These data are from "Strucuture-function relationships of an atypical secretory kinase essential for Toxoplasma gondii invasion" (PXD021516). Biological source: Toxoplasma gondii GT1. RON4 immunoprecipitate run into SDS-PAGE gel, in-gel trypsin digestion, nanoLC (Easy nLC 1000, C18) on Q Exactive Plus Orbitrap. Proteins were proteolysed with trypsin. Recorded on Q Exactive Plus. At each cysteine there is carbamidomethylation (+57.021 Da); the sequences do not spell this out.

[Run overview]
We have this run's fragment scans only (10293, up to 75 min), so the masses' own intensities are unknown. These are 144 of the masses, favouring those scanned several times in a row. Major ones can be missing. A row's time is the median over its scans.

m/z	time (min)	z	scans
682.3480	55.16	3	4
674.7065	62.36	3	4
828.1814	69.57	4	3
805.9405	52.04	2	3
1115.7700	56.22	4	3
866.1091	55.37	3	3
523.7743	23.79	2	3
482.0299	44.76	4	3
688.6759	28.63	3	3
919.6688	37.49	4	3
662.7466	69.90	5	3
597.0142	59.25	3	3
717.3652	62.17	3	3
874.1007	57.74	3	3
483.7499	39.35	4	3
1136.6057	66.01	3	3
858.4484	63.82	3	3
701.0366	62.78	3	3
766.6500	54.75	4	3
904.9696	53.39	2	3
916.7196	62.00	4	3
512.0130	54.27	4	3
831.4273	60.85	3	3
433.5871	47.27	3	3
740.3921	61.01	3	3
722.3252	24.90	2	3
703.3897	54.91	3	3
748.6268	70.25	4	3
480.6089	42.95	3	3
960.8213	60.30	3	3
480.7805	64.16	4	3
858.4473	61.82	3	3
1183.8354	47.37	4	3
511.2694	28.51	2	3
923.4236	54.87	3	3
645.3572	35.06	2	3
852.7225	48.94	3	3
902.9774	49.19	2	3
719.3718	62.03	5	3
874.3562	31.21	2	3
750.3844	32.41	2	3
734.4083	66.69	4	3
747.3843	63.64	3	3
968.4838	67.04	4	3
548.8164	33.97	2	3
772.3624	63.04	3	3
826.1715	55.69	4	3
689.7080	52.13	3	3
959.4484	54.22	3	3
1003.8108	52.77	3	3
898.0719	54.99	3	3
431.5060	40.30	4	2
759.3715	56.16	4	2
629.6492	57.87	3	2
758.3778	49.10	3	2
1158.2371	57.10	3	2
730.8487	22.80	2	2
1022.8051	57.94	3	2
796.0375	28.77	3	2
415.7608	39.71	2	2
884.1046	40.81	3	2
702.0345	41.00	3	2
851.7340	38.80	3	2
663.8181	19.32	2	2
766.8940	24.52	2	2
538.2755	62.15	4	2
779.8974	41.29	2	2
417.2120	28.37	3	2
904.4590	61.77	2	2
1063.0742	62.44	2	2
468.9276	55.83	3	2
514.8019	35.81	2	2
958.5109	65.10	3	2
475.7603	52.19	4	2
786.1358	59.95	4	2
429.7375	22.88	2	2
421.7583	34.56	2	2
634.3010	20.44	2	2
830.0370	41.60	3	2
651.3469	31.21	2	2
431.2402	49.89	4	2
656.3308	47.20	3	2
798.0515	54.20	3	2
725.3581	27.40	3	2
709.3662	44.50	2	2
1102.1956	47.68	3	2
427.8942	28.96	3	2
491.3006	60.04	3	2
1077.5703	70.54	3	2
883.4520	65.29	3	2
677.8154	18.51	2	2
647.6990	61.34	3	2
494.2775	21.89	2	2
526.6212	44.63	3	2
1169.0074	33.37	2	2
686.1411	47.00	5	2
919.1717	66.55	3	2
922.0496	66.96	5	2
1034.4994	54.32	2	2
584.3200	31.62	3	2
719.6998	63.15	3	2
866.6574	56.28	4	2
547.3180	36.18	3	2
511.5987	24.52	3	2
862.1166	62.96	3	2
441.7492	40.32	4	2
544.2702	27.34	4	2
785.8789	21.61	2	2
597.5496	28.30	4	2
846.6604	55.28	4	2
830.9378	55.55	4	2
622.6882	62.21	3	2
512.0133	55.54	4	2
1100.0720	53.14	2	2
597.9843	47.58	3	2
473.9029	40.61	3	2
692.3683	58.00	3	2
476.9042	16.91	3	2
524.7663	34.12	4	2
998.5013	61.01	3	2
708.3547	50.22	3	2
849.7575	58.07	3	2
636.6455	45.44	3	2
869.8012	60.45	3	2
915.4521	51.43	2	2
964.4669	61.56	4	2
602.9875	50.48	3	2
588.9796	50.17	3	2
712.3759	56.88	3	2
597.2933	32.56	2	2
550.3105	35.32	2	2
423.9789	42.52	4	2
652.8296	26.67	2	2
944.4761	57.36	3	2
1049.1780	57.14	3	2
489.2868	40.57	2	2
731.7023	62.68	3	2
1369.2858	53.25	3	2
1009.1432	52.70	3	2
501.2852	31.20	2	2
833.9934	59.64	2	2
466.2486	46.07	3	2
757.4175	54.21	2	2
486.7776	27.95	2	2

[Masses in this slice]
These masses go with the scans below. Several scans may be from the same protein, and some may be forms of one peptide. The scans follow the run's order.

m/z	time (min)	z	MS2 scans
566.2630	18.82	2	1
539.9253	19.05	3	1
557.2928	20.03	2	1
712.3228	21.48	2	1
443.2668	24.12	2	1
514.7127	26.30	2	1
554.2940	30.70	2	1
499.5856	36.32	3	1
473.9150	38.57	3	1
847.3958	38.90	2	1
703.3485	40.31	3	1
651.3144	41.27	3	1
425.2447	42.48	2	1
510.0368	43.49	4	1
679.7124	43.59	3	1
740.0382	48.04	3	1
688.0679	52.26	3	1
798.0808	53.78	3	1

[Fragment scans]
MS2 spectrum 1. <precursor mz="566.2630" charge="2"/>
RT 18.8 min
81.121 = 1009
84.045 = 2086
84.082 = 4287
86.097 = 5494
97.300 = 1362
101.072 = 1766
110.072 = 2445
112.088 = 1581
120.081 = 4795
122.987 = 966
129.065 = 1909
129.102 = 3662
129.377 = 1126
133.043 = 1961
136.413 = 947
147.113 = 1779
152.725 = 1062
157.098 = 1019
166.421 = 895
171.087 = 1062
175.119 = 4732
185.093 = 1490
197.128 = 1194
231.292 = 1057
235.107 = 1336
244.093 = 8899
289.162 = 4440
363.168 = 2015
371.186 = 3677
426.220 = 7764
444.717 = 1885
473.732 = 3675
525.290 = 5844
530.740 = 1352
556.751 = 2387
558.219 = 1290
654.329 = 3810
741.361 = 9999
Identified fragments: Imm-E-H2O 84.05, a2 101.07, Imm-H 110.07, Imm-R-NH3 112.09, Imm-F 120.08, b2 129.07, y1 175.12, FS internal 235.11, b3 244.09, y2 289.16, y6++ 371.19, y3 426.22, y7++ 444.72, y4 525.29, y9++ 530.74, y5 654.33, y6 741.36
Peptide: AGDFSEVHNR
Conf.: high, 99%
Not ruled out: none close

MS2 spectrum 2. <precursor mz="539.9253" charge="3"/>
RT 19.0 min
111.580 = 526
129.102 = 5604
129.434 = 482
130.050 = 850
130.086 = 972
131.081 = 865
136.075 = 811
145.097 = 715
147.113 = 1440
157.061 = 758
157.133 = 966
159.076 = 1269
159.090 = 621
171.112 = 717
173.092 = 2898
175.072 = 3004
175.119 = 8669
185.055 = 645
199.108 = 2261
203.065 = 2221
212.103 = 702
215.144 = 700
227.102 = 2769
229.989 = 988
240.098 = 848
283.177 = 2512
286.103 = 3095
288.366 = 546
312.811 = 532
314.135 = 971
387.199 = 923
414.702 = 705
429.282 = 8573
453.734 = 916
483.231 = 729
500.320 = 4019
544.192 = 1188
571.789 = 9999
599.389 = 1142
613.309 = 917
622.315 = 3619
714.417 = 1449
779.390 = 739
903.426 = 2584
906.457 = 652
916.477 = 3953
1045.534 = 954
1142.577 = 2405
Identified fragments: y1-H2O 129.10, y1-NH3 130.09, TA-CO internal 145.10, y1 147.11, VA internal 171.11, TA internal 173.09, a2 175.07, b2-H2O 185.06, TP internal 199.11, b2 203.07, y4++ 215.14, PE internal 227.10, PGK internal 283.18, b3-H2O 286.10, PES internal 314.14, y4 429.28, y5 500.32, PESDD internal 544.19, y11++ 571.79, y6 599.39, y12-H2O++ 613.31, y12++ 622.32, y7 714.42, y9 916.48, y10 1045.53, y11 1142.58
Peptide: DSTATPESDDVAPGKK
Conf.: high, 99%
Not ruled out: none close

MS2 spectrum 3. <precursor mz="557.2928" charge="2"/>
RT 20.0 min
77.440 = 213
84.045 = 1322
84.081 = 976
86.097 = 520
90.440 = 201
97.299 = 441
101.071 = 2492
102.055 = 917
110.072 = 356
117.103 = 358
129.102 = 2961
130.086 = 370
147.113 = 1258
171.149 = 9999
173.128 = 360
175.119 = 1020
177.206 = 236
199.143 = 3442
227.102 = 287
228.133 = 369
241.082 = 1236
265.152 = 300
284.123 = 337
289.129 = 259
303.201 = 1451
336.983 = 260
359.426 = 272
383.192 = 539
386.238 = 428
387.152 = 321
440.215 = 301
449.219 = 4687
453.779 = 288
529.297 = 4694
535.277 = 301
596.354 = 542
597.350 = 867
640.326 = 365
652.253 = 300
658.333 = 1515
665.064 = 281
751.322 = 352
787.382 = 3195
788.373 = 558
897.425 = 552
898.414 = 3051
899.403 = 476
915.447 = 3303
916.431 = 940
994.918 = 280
Identified fragments: Imm-E-H2O 84.05, Imm-K-NH3 84.08, Imm-Q 101.07, Imm-E 102.06, y1-H2O 129.10, y1-NH3 130.09, y1 147.11, a2 171.15, b2 199.14, EP internal 227.10, VQ internal 228.13, y5++ 265.15, PEG internal 284.12, y3 303.20, PEGV internal 383.19, QEE internal 387.15, y8-H2O++ 449.22, y5 529.30, y6-H2O 640.33, y6 658.33, y7 787.38, y8-H2O 897.43, y8-NH3 898.41, y8 915.45
Peptide: VVQEEPEGVK
Conf.: high, 99%
Not ruled out: none close

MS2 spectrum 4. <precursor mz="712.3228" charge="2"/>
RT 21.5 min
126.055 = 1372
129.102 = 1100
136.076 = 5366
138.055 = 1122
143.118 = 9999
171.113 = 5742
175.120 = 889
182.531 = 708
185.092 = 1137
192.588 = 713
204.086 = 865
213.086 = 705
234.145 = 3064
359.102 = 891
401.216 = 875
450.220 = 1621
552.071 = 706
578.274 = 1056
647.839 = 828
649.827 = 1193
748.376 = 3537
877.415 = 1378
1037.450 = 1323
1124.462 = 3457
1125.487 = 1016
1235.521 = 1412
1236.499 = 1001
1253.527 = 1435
Identified fragments: y1-H2O 129.10, a2 143.12, b2 171.11, y2 234.15, y4 450.22, y5 578.27, y7 748.38, y8 877.42, y9 1037.45, y11-H2O 1235.52, y11-NH3 1236.50, y11 1253.53
Peptide: AVESCEGIQTDSK
Conf.: high, 99%
Not ruled out: none close

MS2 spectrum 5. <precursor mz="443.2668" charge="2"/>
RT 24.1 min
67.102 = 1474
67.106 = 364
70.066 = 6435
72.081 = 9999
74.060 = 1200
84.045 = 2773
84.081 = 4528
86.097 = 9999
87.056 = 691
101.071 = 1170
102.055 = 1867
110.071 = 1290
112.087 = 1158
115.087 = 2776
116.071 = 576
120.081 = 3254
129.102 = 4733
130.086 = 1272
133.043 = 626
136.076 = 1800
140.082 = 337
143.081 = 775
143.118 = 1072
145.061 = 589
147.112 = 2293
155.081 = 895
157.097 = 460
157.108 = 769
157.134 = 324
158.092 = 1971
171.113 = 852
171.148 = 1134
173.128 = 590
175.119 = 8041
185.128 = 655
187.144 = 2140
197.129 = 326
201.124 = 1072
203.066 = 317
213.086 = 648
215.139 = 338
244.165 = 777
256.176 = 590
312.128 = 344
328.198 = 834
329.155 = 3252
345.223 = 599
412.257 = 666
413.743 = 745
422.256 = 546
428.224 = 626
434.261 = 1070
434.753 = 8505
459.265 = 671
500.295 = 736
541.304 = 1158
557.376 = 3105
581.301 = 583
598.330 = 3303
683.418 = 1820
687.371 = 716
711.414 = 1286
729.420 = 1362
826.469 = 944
Identified fragments: Imm-V 72.08, Imm-L/I 86.10, Imm-R-NH3 112.09, IG-CO internal 143.12, y1-H2O 157.11, y1-NH3 158.09, IG internal 171.11, y1 175.12, b3-NH3 312.13, y3-NH3 328.20, b3 329.16, y3 345.22, b4 428.22, parent-H2O++ 434.26, parent-NH3++ 434.75, b5 541.30, y5 557.38, b6-NH3 581.30, b6 598.33, a7 683.42, b7 711.41, y7 729.42
Peptide: RGDVIGIR
Conf.: high, 99%
Not ruled out: none close

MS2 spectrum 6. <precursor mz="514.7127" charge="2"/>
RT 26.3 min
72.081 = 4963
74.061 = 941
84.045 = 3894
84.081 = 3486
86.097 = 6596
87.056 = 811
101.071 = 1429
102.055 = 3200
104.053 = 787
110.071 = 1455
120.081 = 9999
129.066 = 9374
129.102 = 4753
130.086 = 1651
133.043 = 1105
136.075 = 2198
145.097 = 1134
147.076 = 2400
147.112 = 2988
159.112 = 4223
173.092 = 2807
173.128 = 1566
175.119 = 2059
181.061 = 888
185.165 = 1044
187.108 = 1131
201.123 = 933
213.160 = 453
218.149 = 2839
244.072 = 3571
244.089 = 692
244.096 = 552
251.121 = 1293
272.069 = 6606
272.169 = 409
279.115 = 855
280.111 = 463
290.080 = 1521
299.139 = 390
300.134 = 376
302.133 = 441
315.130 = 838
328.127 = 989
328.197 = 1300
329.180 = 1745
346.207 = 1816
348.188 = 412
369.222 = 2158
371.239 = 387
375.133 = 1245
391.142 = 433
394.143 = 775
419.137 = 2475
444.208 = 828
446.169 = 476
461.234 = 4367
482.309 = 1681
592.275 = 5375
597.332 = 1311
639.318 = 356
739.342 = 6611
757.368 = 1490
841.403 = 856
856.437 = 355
Identified fragments: Imm-E-H2O 84.05, Imm-K-NH3 84.08, Imm-Q 101.07, a1 102.06, Imm-M 104.05, Imm-F 120.08, y1-H2O 129.10, y1-NH3 130.09, Imm-C(cam) 133.04, y1 147.11, y2-NH3 201.12, y2 218.15, b2-H2O 272.07, b2 290.08, DQA internal 315.13, y3-H2O 328.20, y3-NH3 329.18, y3 346.21, MDQ internal 375.13, FMD internal 394.14, b3-H2O 419.14, y4-NH3 444.21, MDQA internal 446.17, y4 461.23, y5 592.28, y6 739.34
Peptide: ECFMDQAK
Conf.: high, 99%
Not ruled out: none close

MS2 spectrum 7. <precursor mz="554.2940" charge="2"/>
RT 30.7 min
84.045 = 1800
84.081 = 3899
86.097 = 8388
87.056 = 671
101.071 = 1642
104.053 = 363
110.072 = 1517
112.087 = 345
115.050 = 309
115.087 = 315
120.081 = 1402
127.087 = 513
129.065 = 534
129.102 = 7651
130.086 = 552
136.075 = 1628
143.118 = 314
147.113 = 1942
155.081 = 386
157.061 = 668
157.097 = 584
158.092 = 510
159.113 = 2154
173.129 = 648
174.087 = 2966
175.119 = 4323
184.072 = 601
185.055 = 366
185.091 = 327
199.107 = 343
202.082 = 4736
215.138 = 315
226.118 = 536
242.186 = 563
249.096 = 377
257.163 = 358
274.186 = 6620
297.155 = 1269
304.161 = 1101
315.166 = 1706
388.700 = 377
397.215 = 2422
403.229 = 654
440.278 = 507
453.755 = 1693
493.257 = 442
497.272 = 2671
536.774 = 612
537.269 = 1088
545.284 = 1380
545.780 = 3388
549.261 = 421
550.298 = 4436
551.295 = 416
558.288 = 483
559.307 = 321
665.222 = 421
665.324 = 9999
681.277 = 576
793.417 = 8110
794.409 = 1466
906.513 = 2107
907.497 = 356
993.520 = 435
Identified fragments: Imm-E-H2O 84.05, Imm-K-NH3 84.08, Imm-L/I 86.10, a1 87.06, Imm-R-NH3 112.09, Imm-F 120.08, y1-NH3 158.09, a2 174.09, y1 175.12, b2-H2O 184.07, b2-NH3 185.06, b2 202.08, LK internal 242.19, y2-NH3 257.16, y2 274.19, b3-H2O 297.16, b3 315.17, y6-NH3++ 388.70, y6++ 397.22, y3 403.23, y7++ 453.76, y8++ 497.27, parent-H2O++ 545.28, parent-NH3++ 545.78, y4 550.30, b5 558.29, y5 665.32, y6 793.42, y7 906.51
Peptide: NSLKDFEVR
Conf.: high, 99%
Not ruled out: none close

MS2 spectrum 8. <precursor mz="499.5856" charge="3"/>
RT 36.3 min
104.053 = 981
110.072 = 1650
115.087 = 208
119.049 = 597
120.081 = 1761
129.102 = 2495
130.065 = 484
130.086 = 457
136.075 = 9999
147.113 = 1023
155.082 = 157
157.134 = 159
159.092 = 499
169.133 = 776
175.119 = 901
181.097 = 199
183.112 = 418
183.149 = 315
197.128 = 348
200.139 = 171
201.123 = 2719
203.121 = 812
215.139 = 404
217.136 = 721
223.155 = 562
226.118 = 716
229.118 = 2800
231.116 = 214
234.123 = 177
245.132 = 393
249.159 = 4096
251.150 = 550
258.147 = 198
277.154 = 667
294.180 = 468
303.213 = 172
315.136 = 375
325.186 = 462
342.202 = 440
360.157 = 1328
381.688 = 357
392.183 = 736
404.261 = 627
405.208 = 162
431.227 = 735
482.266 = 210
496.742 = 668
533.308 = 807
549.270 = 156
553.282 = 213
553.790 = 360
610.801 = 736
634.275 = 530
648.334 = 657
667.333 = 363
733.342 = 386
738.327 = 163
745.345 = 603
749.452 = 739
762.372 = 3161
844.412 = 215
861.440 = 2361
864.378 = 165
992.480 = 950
Identified fragments: Imm-M 104.05, y1-H2O 129.10, y1-NH3 130.09, Imm-Y 136.08, y1 147.11, LD-CO internal 201.12, MV-CO internal 203.12, LM-CO internal 217.14, LD internal 229.12, MV internal 231.12, LM internal 245.13, a2 249.16, y4-H2O++ 258.15, b2 277.15, y2 303.21, LDL internal 342.20, DLM internal 360.16, y6++ 381.69, b3 392.18, y3 404.26, y7++ 431.23, y8++ 496.74, y4 533.31, y9++ 553.28, y10++ 610.80, y5 648.33, y11++ 667.33, y6-NH3 745.35, y6 762.37, y7-NH3 844.41, y7 861.44, y8 992.48
Peptide: YLDLMVNDETRK
Conf.: high, 99%
Not ruled out: none close

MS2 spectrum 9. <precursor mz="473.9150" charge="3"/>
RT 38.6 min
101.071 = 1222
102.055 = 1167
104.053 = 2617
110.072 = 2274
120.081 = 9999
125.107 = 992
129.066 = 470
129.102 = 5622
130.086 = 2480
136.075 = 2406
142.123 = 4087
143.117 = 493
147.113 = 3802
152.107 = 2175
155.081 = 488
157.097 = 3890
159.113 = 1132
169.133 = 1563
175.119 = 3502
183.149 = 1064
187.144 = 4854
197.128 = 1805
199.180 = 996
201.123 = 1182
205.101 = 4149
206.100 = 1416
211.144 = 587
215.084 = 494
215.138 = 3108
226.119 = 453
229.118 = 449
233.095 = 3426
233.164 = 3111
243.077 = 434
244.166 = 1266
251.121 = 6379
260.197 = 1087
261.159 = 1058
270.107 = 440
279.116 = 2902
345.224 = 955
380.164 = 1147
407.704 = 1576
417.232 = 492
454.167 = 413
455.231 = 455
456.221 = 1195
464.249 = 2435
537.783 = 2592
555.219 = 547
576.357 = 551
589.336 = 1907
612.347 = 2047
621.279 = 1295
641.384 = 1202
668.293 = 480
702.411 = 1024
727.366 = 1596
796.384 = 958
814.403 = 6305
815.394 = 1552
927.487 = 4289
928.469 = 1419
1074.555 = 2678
Identified fragments: Imm-M 104.05, Imm-H 110.07, Imm-F 120.08, y1-H2O 129.10, y1-NH3 130.09, y1 147.11, a2 187.14, b2-H2O 197.13, LS internal 201.12, TM-CO internal 205.10, TM-H2O internal 215.08, b2 215.14, TM internal 233.10, FL-CO internal 233.16, MF-CO internal 251.12, y2 260.20, FL internal 261.16, MF internal 279.12, TMF internal 380.16, y7++ 407.70, SDHN internal 454.17, y8++ 464.25, y9++ 537.78, y5 612.35, y6 727.37, y7-H2O 796.38, y7 814.40, y8 927.49, y9 1074.56
Peptide: LTMFLSDHNTIK
Conf.: high, 99%
Not ruled out: none close

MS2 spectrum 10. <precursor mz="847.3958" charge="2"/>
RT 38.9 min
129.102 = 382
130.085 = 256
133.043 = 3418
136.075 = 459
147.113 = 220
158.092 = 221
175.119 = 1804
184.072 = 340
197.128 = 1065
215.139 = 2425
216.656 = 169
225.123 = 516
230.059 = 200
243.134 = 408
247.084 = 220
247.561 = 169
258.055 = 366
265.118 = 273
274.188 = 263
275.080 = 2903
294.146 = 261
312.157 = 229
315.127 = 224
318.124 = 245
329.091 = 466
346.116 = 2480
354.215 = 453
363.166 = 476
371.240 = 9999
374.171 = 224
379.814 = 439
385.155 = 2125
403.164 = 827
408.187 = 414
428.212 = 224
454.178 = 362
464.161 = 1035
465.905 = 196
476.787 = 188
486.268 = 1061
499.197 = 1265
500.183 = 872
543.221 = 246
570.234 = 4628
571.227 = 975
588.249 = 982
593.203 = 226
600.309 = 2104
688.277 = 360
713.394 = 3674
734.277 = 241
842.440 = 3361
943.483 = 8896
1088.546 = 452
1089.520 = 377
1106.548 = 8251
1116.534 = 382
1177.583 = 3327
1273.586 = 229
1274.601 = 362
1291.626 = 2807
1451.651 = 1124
Identified fragments: Imm-C(cam) 133.04, Imm-Y 136.08, y1-NH3 158.09, y1 175.12, PV internal 197.13, a2 215.14, b2-H2O 225.12, b2 243.13, CN-CO internal 247.08, YT internal 265.12, y2 274.19, CN internal 275.08, DPV internal 312.16, CNA internal 346.12, y3-NH3 354.22, y3 371.24, b3-H2O 385.16, b3 403.16, y4 486.27, b4-H2O 499.20, b4-NH3 500.18, b5-H2O 570.23, b5 588.25, y5 600.31, y6 713.39, b6-NH3 734.28, y7 842.44, y8 943.48, y9-H2O 1088.55, y9-NH3 1089.52, y9 1106.55, y10 1177.58, y11-NH3 1274.60, y11 1291.63, y12 1451.65
Peptide: ELCNAYTELNDPVR
Conf.: high, 99%
Not ruled out: none close

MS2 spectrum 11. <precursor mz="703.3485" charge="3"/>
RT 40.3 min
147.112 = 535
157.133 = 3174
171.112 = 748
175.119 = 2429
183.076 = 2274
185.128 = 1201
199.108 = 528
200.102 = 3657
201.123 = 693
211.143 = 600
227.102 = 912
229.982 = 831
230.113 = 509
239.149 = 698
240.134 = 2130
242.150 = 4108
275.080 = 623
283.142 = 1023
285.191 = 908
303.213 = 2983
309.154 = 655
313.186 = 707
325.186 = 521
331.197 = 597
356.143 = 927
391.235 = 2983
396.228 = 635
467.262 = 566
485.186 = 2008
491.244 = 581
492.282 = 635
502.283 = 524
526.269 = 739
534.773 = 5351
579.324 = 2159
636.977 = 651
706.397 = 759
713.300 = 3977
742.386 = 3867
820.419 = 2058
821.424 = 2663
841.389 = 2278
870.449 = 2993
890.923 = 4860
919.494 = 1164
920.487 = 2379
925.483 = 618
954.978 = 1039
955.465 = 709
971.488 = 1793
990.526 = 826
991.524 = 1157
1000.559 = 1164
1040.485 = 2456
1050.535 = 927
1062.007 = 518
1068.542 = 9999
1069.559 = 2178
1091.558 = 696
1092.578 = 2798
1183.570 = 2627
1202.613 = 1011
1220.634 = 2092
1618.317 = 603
Identified fragments: PT-CO internal 171.11, y1 175.12, b2-NH3 183.08, PT internal 199.11, b2 200.10, PE internal 227.10, TQ internal 230.11, y2 303.21, PEE internal 356.14, PEEE internal 485.19, y8++ 534.77, y4 579.32, y15+++ 636.98, PEEELD internal 713.30, y5 742.39, y6 870.45, y14++ 890.92, y7 971.49, b9 1040.49, y8-H2O 1050.54, y8 1068.54, y9 1183.57
Peptide: AQKPEEELDPTQYFEKR
Conf.: high, 99%
Not ruled out: none close
Looks chimeric with: ALGATAVDVNTPFK (2+), giving y1 147.11, b2 185.13, b3 242.15, b4 313.19, y3 391.24, y4 492.28, y7 820.42, y9 990.53

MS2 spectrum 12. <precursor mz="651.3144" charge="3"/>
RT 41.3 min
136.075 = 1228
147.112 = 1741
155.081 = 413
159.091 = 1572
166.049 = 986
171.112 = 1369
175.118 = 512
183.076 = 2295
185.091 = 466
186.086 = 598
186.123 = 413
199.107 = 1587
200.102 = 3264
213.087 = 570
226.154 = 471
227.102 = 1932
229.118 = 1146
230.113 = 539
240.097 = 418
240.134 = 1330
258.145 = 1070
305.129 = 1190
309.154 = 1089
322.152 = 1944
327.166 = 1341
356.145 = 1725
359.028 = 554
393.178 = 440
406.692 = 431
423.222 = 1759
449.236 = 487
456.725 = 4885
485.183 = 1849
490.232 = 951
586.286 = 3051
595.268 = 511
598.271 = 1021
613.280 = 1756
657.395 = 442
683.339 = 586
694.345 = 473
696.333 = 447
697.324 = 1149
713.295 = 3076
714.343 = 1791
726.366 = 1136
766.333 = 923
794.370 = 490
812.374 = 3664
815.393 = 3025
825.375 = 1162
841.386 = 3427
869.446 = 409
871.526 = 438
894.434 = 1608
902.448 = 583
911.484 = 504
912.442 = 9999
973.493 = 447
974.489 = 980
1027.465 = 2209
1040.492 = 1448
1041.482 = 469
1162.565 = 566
Compared with scan 11, this peptide measures about 156.10 Da lighter. Shared peaks include that scan's b2 and b9. Moved by the same mass: that scan's y2 to 147.11 (y1 here), y4 to 423.22 (y3 here), y5 to 586.29 (y4 here), y6 to 714.34 (y5 here), y7 to 815.39 (y6 here).
Identified fragments: Imm-Y 136.08, y1 147.11, PT-CO internal 171.11, b2-NH3 183.08, DP-CO internal 185.09, PT internal 199.11, b2 200.10, DP internal 213.09, KP internal 226.15, PE internal 227.10, LD internal 229.12, TQ internal 230.11, y2-H2O 258.15, PTQ-H2O internal 309.15, PTQ internal 327.17, PEE internal 356.15, TQY internal 393.18, b7++ 406.69, y3 423.22, y7++ 456.73, PEEE internal 485.18, y4 586.29, PEEEL internal 598.27, b6 683.34, y5-H2O 696.33, PEEELD internal 713.30, y5 714.34, PTQYFE internal 766.33, b7-H2O 794.37, b7 812.37, y6 815.39, y7-H2O 894.43, y7 912.44, y8 1027.47, b9 1040.49
Peptide: AQKPEEELDPTQYFEK
Conf.: high, 99%
Not ruled out: none close

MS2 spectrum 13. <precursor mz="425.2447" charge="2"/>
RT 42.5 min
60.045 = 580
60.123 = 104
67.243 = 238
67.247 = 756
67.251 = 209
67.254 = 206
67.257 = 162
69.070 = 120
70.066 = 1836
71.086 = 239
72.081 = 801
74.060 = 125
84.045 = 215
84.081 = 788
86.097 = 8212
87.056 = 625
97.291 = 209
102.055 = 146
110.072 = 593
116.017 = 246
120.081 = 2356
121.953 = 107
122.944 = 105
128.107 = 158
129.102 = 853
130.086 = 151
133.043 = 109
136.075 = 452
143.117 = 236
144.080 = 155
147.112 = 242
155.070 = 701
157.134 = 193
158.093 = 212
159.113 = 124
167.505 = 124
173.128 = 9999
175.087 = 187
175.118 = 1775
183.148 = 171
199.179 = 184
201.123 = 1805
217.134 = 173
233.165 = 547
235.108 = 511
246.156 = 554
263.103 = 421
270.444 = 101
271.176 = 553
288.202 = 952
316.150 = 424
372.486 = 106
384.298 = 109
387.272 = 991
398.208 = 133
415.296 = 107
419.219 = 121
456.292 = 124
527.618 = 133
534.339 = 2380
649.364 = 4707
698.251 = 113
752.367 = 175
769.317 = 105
Identified fragments: a1 60.05, Imm-V 72.08, Imm-L/I 86.10, Imm-F 120.08, y1-NH3 158.09, a2 173.13, y1 175.12, b2 201.12, DF-CO internal 235.11, DF internal 263.10, y2-NH3 271.18, y2 288.20, b3 316.15, y3 387.27, y4 534.34, y5 649.36
Peptide: SLDFVLR
Conf.: fairly high, 95%
Not ruled out: none close

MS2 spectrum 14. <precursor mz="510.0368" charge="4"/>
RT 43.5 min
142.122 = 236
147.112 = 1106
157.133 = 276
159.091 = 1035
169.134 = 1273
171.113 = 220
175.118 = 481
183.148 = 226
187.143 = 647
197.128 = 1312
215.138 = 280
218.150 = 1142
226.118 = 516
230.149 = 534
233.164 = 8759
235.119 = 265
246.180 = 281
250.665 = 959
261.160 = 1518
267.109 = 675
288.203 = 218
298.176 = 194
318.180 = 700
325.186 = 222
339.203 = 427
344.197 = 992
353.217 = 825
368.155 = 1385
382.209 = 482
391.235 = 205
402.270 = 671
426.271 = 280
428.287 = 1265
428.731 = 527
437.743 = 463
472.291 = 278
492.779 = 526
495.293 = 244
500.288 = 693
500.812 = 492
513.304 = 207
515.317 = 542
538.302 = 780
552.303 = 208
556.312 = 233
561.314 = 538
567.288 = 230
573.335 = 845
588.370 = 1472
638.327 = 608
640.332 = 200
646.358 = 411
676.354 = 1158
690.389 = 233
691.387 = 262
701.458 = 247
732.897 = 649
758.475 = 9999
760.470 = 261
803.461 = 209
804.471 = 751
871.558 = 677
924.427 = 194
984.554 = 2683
Identified fragments: y1 147.11, y2 218.15, b2 230.15, SPL internal 298.18, PQI internal 339.20, PVF internal 344.20, TEH internal 368.16, b4 426.27, y4 428.29, KPVF internal 472.29, y9++ 492.78, y5 515.32, y10-H2O++ 552.30, b5-NH3 556.31, y10++ 561.31, b5 573.34, y6 646.36, y12++ 676.35, y13++ 732.90, y9 984.55
Peptide: TKPVFITEHPQIMSPLAK
Conf.: high, 99%
Not ruled out: none close

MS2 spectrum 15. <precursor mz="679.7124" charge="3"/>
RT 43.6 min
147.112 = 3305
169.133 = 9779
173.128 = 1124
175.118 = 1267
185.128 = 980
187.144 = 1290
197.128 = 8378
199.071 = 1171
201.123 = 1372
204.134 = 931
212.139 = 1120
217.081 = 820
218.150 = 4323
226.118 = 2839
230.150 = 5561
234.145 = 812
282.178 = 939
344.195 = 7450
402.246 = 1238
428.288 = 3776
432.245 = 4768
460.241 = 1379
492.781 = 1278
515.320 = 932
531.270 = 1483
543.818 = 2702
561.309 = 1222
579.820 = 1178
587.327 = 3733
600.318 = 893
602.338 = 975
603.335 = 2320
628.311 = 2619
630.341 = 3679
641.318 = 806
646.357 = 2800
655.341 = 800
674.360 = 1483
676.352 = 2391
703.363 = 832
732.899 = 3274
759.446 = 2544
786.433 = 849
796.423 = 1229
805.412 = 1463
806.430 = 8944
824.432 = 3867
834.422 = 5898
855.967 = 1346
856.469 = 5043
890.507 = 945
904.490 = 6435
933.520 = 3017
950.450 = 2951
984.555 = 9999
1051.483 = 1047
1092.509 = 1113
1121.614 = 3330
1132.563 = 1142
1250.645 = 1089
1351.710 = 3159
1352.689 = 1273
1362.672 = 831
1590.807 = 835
The same neutral mass as scan 14, in a different charge state and at about the same time. Recurring here: that scan's y4, y5, y6, y9, y9++, y10++, y12++ and y13++.
Identified fragments: y1 147.11, PV-CO internal 169.13, LA internal 185.13, PV internal 197.13, y2-NH3 201.12, b2-H2O 212.14, y2 218.15, PQ internal 226.12, b2 230.15, PVF internal 344.20, y4 428.29, y9++ 492.78, y5 515.32, y10++ 561.31, y16+++ 603.34, y6 646.36, y12++ 676.35, y13++ 732.90, y7 759.45, b14-H2O++ 796.42, b14++ 805.41, y14++ 806.43, y15++ 855.97, y16++ 904.49, y9 984.56, y10 1121.61, y11 1250.65, y12 1351.71
Peptide: TKPVFITEHPQIMSPLAK
Conf.: high, 99%
Not ruled out: none close

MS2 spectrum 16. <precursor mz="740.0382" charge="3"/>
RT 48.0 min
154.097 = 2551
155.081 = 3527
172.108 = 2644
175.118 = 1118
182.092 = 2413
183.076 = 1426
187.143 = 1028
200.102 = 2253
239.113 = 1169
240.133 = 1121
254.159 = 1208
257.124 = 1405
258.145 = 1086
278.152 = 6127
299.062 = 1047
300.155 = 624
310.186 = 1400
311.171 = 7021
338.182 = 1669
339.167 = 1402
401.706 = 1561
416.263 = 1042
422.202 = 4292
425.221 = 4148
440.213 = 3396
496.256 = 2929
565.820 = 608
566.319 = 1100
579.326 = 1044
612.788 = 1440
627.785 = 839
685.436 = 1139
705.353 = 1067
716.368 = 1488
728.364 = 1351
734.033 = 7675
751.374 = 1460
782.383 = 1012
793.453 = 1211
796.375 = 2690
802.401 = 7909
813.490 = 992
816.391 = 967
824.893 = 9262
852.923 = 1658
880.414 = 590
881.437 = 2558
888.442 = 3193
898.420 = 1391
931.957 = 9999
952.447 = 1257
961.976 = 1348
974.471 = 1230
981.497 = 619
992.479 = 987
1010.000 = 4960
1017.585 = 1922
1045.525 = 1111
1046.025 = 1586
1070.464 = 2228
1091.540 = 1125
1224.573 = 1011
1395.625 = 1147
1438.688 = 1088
Identified fragments: a2 172.11, b2-H2O 182.09, b2-NH3 183.08, b2 200.10, b3-H2O 239.11, GVT-H2O internal 240.13, PR internal 254.16, b3 257.12, GVT internal 258.15, y2 278.15, b4-H2O 338.18, b4-NH3 339.17, y3 425.22, b5-NH3 440.21, y4 496.26, b11-H2O++ 565.82, PRPLD internal 579.33, b14-H2O++ 716.37, parent-H2O+++ 734.03, b15-H2O++ 796.38, y14++ 824.89, b16-H2O++ 852.92, y15++ 881.44, b17-H2O++ 888.44, y7 898.42, y16++ 931.96, b18-H2O++ 961.98, y17++ 981.50, y18++ 1010.00, y19++ 1045.53, y19++ 13C 1046.03, y9 1070.46, y12 1395.63
Peptide: QAGVTLPRPLDGDECIAFMK
Conf.: high, 99%
Not ruled out: none close

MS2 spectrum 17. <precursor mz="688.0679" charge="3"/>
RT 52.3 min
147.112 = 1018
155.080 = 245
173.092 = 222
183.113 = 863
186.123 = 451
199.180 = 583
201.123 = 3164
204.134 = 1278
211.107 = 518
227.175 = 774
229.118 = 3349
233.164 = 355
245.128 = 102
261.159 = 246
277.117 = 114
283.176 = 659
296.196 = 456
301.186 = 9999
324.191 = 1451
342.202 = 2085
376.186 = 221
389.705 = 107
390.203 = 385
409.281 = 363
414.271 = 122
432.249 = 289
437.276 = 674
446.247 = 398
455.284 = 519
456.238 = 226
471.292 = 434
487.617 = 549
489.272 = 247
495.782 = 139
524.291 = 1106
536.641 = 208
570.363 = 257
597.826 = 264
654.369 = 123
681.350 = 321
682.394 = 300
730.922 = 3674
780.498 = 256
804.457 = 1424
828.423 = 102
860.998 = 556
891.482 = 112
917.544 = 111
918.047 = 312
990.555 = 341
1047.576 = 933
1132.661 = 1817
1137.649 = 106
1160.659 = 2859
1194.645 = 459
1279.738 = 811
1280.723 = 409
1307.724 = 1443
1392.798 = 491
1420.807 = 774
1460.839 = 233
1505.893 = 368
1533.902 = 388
Identified fragments: y1 147.11, PG internal 155.08, y2-H2O 186.12, IL-CO internal 199.18, a2 201.12, y2 204.13, b2-H2O 211.11, IL internal 227.18, b2 229.12, LF-CO internal 233.16, FP internal 245.13, LF internal 261.16, y3-H2O 283.18, y3 301.19, b3-H2O 324.19, b3 342.20, y4 414.27, b4-H2O 437.28, b4 455.28, PAMR internal 456.24, y5 471.29, y6 570.36, PAMRPQ internal 681.35, y13++ 682.39, y14++ 730.92, y8 780.50, y15++ 804.46, y16++ 861.00, y17++ 917.54, y14 1460.84
Peptide: EVILFPAMRPQPLVGIPGK
Conf.: high, 99%
Not ruled out: none close

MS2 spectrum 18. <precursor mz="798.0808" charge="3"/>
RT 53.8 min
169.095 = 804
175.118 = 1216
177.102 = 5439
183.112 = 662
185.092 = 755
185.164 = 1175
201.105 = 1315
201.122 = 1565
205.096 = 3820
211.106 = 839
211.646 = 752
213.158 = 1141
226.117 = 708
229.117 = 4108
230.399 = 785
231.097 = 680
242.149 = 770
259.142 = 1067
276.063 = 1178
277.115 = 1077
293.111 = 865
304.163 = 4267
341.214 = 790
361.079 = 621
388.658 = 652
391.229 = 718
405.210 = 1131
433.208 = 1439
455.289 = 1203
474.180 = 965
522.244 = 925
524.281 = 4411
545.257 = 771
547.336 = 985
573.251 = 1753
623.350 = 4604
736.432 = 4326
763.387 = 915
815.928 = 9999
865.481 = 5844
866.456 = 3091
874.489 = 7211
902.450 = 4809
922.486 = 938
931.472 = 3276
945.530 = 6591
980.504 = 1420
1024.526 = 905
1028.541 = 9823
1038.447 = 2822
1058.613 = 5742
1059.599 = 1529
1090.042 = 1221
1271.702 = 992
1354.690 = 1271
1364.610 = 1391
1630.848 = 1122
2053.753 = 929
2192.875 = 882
Identified fragments: a2 177.10, b2 205.10, IAG internal 242.15, b3 304.16, VIAG internal 341.21, y3 391.23, a4 405.21, b4 433.21, PMMN internal 474.18, y4 547.34, PMMNV internal 573.25, y16++ 815.93, y17++ 866.46, y9 874.49, y10 945.53, y19++ 980.50, y11 1058.61, y13 1271.70, y16 1630.85
Peptide: GFVEVETPMMNVIAGGAAARPFK
Conf.: high, 99%
Not ruled out: none close
Looks chimeric with: CDPTWHGIAPSAAYEIVFTTR (3+), giving y1 175.12, b2 276.06, y4 524.28, y5 623.35, y6 736.43, y8 1028.54, b9 1038.45, y12 1354.69

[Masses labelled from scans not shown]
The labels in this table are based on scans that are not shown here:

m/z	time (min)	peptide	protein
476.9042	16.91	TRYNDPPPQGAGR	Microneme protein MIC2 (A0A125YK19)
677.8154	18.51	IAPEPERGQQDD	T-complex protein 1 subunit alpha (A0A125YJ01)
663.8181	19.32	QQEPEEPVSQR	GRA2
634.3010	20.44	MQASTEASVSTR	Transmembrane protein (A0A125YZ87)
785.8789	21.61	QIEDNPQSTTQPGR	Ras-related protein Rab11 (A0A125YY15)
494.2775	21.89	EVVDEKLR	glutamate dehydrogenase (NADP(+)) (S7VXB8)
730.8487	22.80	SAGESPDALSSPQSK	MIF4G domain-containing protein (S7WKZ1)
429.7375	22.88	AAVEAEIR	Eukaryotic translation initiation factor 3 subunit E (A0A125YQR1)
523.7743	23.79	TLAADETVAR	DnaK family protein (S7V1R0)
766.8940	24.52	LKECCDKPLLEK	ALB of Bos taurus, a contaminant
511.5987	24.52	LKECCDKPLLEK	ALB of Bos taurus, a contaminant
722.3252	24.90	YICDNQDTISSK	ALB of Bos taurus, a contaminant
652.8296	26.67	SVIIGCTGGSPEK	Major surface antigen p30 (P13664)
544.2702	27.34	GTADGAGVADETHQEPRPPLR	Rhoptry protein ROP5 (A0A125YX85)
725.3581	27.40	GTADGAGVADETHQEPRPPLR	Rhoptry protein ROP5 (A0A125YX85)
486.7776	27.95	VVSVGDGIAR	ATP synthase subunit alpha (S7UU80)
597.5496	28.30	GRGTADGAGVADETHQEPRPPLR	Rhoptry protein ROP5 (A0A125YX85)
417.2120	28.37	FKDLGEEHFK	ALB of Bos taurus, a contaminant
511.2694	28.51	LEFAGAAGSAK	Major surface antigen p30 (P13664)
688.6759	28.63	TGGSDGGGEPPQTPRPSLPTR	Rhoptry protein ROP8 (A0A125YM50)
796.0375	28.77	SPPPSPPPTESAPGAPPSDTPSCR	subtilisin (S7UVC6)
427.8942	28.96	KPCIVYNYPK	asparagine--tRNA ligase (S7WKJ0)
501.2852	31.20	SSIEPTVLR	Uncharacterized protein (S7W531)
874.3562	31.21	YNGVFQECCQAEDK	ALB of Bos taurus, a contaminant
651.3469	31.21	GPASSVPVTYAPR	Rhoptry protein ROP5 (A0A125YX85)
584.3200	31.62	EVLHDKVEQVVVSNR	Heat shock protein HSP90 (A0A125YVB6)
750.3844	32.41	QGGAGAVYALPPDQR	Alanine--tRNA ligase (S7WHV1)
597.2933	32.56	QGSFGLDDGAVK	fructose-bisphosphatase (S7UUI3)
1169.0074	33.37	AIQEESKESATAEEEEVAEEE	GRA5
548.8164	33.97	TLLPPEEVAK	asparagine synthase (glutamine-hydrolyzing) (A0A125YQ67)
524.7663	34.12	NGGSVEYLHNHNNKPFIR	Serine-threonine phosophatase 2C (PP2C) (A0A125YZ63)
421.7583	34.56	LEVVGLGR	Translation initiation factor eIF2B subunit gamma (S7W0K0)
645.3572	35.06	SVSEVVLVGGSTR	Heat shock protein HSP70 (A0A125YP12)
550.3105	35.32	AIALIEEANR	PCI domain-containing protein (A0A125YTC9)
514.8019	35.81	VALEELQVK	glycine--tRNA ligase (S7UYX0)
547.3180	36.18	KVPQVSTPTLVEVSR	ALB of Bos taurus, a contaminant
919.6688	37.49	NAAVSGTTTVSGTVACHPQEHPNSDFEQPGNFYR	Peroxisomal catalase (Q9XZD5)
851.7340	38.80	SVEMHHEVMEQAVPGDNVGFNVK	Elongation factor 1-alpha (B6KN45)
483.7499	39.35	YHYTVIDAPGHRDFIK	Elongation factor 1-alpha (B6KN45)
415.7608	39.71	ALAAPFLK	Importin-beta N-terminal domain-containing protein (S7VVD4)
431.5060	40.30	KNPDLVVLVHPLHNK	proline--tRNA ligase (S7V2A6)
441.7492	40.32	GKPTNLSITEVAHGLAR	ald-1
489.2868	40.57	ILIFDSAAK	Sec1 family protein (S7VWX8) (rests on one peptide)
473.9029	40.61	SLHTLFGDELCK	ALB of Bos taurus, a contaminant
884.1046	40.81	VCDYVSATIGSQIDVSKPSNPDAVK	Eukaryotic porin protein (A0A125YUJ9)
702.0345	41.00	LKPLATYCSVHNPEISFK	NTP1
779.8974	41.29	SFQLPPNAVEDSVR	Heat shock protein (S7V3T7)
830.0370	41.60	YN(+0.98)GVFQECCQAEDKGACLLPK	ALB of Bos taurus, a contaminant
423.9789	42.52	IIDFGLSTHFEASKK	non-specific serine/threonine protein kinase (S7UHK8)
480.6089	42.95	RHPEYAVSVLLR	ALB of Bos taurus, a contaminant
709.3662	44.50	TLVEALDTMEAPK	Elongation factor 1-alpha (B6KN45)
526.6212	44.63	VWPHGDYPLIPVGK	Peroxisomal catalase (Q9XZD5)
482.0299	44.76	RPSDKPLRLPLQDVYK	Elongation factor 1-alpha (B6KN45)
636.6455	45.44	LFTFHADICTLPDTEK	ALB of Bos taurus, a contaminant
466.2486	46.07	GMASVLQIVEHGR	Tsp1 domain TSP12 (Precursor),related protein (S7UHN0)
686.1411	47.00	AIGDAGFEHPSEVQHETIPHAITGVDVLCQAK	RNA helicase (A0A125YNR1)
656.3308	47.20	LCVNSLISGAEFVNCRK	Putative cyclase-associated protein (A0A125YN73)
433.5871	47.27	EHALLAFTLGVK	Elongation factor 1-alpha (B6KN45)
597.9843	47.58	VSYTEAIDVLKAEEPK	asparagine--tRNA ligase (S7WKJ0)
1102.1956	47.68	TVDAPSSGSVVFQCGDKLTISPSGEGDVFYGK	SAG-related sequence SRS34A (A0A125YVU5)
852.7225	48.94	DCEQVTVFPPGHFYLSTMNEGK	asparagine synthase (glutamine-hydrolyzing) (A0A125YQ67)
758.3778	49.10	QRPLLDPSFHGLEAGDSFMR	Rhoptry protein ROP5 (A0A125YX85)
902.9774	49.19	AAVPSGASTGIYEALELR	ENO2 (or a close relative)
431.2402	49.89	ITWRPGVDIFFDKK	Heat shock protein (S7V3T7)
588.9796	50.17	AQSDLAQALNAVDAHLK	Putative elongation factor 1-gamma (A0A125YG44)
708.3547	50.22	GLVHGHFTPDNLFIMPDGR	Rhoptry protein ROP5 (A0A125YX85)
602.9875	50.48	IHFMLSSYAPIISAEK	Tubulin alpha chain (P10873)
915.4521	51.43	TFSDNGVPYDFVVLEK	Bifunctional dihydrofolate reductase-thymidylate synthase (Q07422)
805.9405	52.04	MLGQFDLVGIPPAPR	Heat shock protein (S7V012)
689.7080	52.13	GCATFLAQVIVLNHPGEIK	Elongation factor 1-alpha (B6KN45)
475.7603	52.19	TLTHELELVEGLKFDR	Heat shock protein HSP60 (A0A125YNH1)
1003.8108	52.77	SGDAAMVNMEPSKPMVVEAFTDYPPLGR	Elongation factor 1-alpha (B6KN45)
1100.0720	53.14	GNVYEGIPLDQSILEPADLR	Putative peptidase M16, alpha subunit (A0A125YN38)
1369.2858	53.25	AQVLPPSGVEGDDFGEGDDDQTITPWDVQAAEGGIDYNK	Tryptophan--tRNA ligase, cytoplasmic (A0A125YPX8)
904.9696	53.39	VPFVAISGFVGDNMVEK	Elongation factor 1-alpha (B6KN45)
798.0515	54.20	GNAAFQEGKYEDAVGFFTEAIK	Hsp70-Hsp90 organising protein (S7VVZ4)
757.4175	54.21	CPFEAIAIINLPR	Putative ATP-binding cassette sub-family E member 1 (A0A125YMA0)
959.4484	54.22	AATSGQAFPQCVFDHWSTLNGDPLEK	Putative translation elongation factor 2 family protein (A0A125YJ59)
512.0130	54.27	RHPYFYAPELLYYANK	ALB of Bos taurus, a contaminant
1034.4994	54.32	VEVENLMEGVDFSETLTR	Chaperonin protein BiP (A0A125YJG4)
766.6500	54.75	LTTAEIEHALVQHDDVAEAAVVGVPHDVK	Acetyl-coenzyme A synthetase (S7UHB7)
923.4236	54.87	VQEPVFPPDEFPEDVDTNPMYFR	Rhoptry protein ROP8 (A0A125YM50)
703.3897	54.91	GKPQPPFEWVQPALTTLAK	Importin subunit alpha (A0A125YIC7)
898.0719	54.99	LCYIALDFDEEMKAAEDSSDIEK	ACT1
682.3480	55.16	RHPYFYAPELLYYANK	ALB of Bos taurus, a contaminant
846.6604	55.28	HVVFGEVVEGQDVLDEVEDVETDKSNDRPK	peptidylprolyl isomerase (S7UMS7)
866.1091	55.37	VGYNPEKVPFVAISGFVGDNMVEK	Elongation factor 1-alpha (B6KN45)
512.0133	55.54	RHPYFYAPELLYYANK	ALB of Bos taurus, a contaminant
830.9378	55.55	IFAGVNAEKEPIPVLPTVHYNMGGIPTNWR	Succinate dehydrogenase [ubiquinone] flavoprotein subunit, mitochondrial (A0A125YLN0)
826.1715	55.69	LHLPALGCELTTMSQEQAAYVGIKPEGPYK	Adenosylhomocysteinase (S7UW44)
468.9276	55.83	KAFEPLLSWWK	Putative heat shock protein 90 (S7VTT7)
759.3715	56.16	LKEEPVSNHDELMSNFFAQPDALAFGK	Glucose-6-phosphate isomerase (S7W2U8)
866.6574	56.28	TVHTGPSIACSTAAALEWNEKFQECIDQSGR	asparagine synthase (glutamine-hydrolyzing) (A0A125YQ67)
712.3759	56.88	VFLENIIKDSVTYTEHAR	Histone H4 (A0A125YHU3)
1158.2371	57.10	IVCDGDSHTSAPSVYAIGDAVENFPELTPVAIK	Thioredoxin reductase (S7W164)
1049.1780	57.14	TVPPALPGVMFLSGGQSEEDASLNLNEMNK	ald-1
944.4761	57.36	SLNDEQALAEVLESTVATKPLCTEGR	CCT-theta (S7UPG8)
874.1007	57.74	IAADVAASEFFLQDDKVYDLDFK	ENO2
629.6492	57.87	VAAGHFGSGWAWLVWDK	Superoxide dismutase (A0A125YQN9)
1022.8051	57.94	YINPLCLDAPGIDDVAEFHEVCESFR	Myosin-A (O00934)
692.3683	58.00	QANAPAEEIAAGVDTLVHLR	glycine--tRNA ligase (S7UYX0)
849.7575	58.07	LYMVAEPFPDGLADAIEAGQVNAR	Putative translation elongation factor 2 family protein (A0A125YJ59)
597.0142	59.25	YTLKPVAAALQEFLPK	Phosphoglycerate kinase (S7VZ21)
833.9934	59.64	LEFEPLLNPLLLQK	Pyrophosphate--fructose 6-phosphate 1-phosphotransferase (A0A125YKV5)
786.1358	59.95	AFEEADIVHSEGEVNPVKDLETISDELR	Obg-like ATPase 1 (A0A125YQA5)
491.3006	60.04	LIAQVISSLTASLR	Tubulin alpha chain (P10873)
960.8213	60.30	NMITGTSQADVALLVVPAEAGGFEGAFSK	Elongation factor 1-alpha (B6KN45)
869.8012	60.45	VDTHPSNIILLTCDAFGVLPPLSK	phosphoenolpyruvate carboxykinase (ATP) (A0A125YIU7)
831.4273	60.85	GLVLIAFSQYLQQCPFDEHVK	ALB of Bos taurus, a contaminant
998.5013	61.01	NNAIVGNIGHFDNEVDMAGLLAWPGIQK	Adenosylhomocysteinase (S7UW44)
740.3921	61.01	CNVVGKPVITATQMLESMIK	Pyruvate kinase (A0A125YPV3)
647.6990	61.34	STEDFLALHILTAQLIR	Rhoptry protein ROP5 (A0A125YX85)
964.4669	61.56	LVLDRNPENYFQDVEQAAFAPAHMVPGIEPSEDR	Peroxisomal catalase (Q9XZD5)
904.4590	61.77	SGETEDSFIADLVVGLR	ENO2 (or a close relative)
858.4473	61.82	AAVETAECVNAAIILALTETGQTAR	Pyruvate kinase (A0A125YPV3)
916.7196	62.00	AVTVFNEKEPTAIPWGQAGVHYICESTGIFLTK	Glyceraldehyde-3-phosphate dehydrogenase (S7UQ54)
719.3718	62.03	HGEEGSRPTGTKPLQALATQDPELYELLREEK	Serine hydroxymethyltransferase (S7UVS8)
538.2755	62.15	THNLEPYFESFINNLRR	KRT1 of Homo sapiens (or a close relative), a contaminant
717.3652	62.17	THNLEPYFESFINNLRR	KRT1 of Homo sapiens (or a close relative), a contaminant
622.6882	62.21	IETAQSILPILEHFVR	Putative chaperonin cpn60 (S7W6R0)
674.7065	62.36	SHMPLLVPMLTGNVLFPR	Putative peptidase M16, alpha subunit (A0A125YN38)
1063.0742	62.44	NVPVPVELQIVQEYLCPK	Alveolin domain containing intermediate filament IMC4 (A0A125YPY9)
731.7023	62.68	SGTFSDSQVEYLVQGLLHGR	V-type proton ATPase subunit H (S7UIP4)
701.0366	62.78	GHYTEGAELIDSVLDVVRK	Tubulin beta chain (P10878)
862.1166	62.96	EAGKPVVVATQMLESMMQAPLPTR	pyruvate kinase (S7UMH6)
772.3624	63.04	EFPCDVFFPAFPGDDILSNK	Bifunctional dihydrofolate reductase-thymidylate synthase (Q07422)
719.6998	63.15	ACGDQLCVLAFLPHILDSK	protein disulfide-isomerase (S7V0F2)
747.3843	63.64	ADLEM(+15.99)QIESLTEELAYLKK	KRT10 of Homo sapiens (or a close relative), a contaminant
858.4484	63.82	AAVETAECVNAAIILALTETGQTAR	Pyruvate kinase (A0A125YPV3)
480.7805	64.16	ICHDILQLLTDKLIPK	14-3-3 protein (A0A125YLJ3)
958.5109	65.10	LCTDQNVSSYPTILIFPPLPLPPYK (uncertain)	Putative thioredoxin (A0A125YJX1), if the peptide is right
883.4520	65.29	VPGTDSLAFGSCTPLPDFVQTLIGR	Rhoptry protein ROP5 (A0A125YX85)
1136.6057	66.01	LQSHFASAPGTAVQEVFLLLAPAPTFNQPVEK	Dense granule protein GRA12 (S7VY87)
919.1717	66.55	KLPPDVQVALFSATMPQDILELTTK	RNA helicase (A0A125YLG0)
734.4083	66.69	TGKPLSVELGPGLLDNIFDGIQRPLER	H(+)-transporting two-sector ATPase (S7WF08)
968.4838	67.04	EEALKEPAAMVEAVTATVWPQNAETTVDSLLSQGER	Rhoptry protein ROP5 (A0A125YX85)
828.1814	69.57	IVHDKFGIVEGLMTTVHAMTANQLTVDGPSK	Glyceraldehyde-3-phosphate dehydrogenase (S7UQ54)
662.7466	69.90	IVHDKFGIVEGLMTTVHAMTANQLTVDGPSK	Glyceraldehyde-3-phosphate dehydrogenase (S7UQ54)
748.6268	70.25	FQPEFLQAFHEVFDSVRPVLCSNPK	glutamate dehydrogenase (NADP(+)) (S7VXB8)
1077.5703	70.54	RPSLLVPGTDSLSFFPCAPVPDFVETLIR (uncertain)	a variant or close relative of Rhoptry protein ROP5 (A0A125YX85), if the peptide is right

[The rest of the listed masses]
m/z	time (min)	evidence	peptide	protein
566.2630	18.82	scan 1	AGDFSEVHNR	Lysine--tRNA ligase (A0A125YM18)
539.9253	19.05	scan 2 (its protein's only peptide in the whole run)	DSTATPESDDVAPGKK	Prenylcysteine lyase domain-containing protein (S7V0I7) (rests on one peptide)
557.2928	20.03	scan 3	VVQEEPEGVK	Sin3-associated polypeptide SAP18 (S7UV76)
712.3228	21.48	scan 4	AVESCEGIQTDSK	Sin3-associated polypeptide SAP18 (S7UV76)
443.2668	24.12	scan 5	RGDVIGIR	Lysine--tRNA ligase (A0A125YM18)
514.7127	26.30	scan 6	ECFMDQAK	Lysine--tRNA ligase (A0A125YM18)
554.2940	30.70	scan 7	NSLKDFEVR	Lysine--tRNA ligase (A0A125YM18)
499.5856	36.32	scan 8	YLDLMVNDETRK	Lysine--tRNA ligase (A0A125YM18)
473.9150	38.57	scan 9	LTMFLSDHNTIK	Lysine--tRNA ligase (A0A125YM18)
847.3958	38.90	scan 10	ELCNAYTELNDPVR	Lysine--tRNA ligase (A0A125YM18)
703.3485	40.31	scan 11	AQKPEEELDPTQYFEKR	Lysine--tRNA ligase (A0A125YM18)
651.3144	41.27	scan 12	AQKPEEELDPTQYFEK	Lysine--tRNA ligase (A0A125YM18)
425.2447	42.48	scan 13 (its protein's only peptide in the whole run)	SLDFVLR	5'-deoxynucleotidase (S7W7P9) (rests on one peptide)
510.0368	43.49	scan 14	TKPVFITEHPQIMSPLAK	Lysine--tRNA ligase (A0A125YM18)
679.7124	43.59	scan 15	TKPVFITEHPQIMSPLAK	Lysine--tRNA ligase (A0A125YM18)
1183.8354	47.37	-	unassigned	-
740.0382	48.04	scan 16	QAGVTLPRPLDGDECIAFMK	Lysine--tRNA ligase (A0A125YM18)
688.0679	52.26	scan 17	EVILFPAMRPQPLVGIPGK	Lysine--tRNA ligase (A0A125YM18)
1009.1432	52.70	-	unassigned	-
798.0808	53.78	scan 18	GFVEVETPMMNVIAGGAAARPFK	Lysine--tRNA ligase (A0A125YM18)
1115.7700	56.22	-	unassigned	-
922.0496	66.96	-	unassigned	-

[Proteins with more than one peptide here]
- Scans 1, 5, 6, 7, 8, 9, 10, 11, 12, 14, 15, 16, 17 and 18: 13 peptides of Lysine--tRNA ligase (TGGT1_205710, A0A125YM18). These scans cover residues 123-139, 226-235, 238-245, 277-285, 290-301, 321-343, 462-481, 515-532, 552-565, 568-575 and 612-642 of its 658 residues.
- Scans 3 and 4: 2 peptides of Sin3-associated polypeptide SAP18 (TGGT1_201400, S7UV76). These scans cover residues 634-643 and 754-766 of its 868 residues.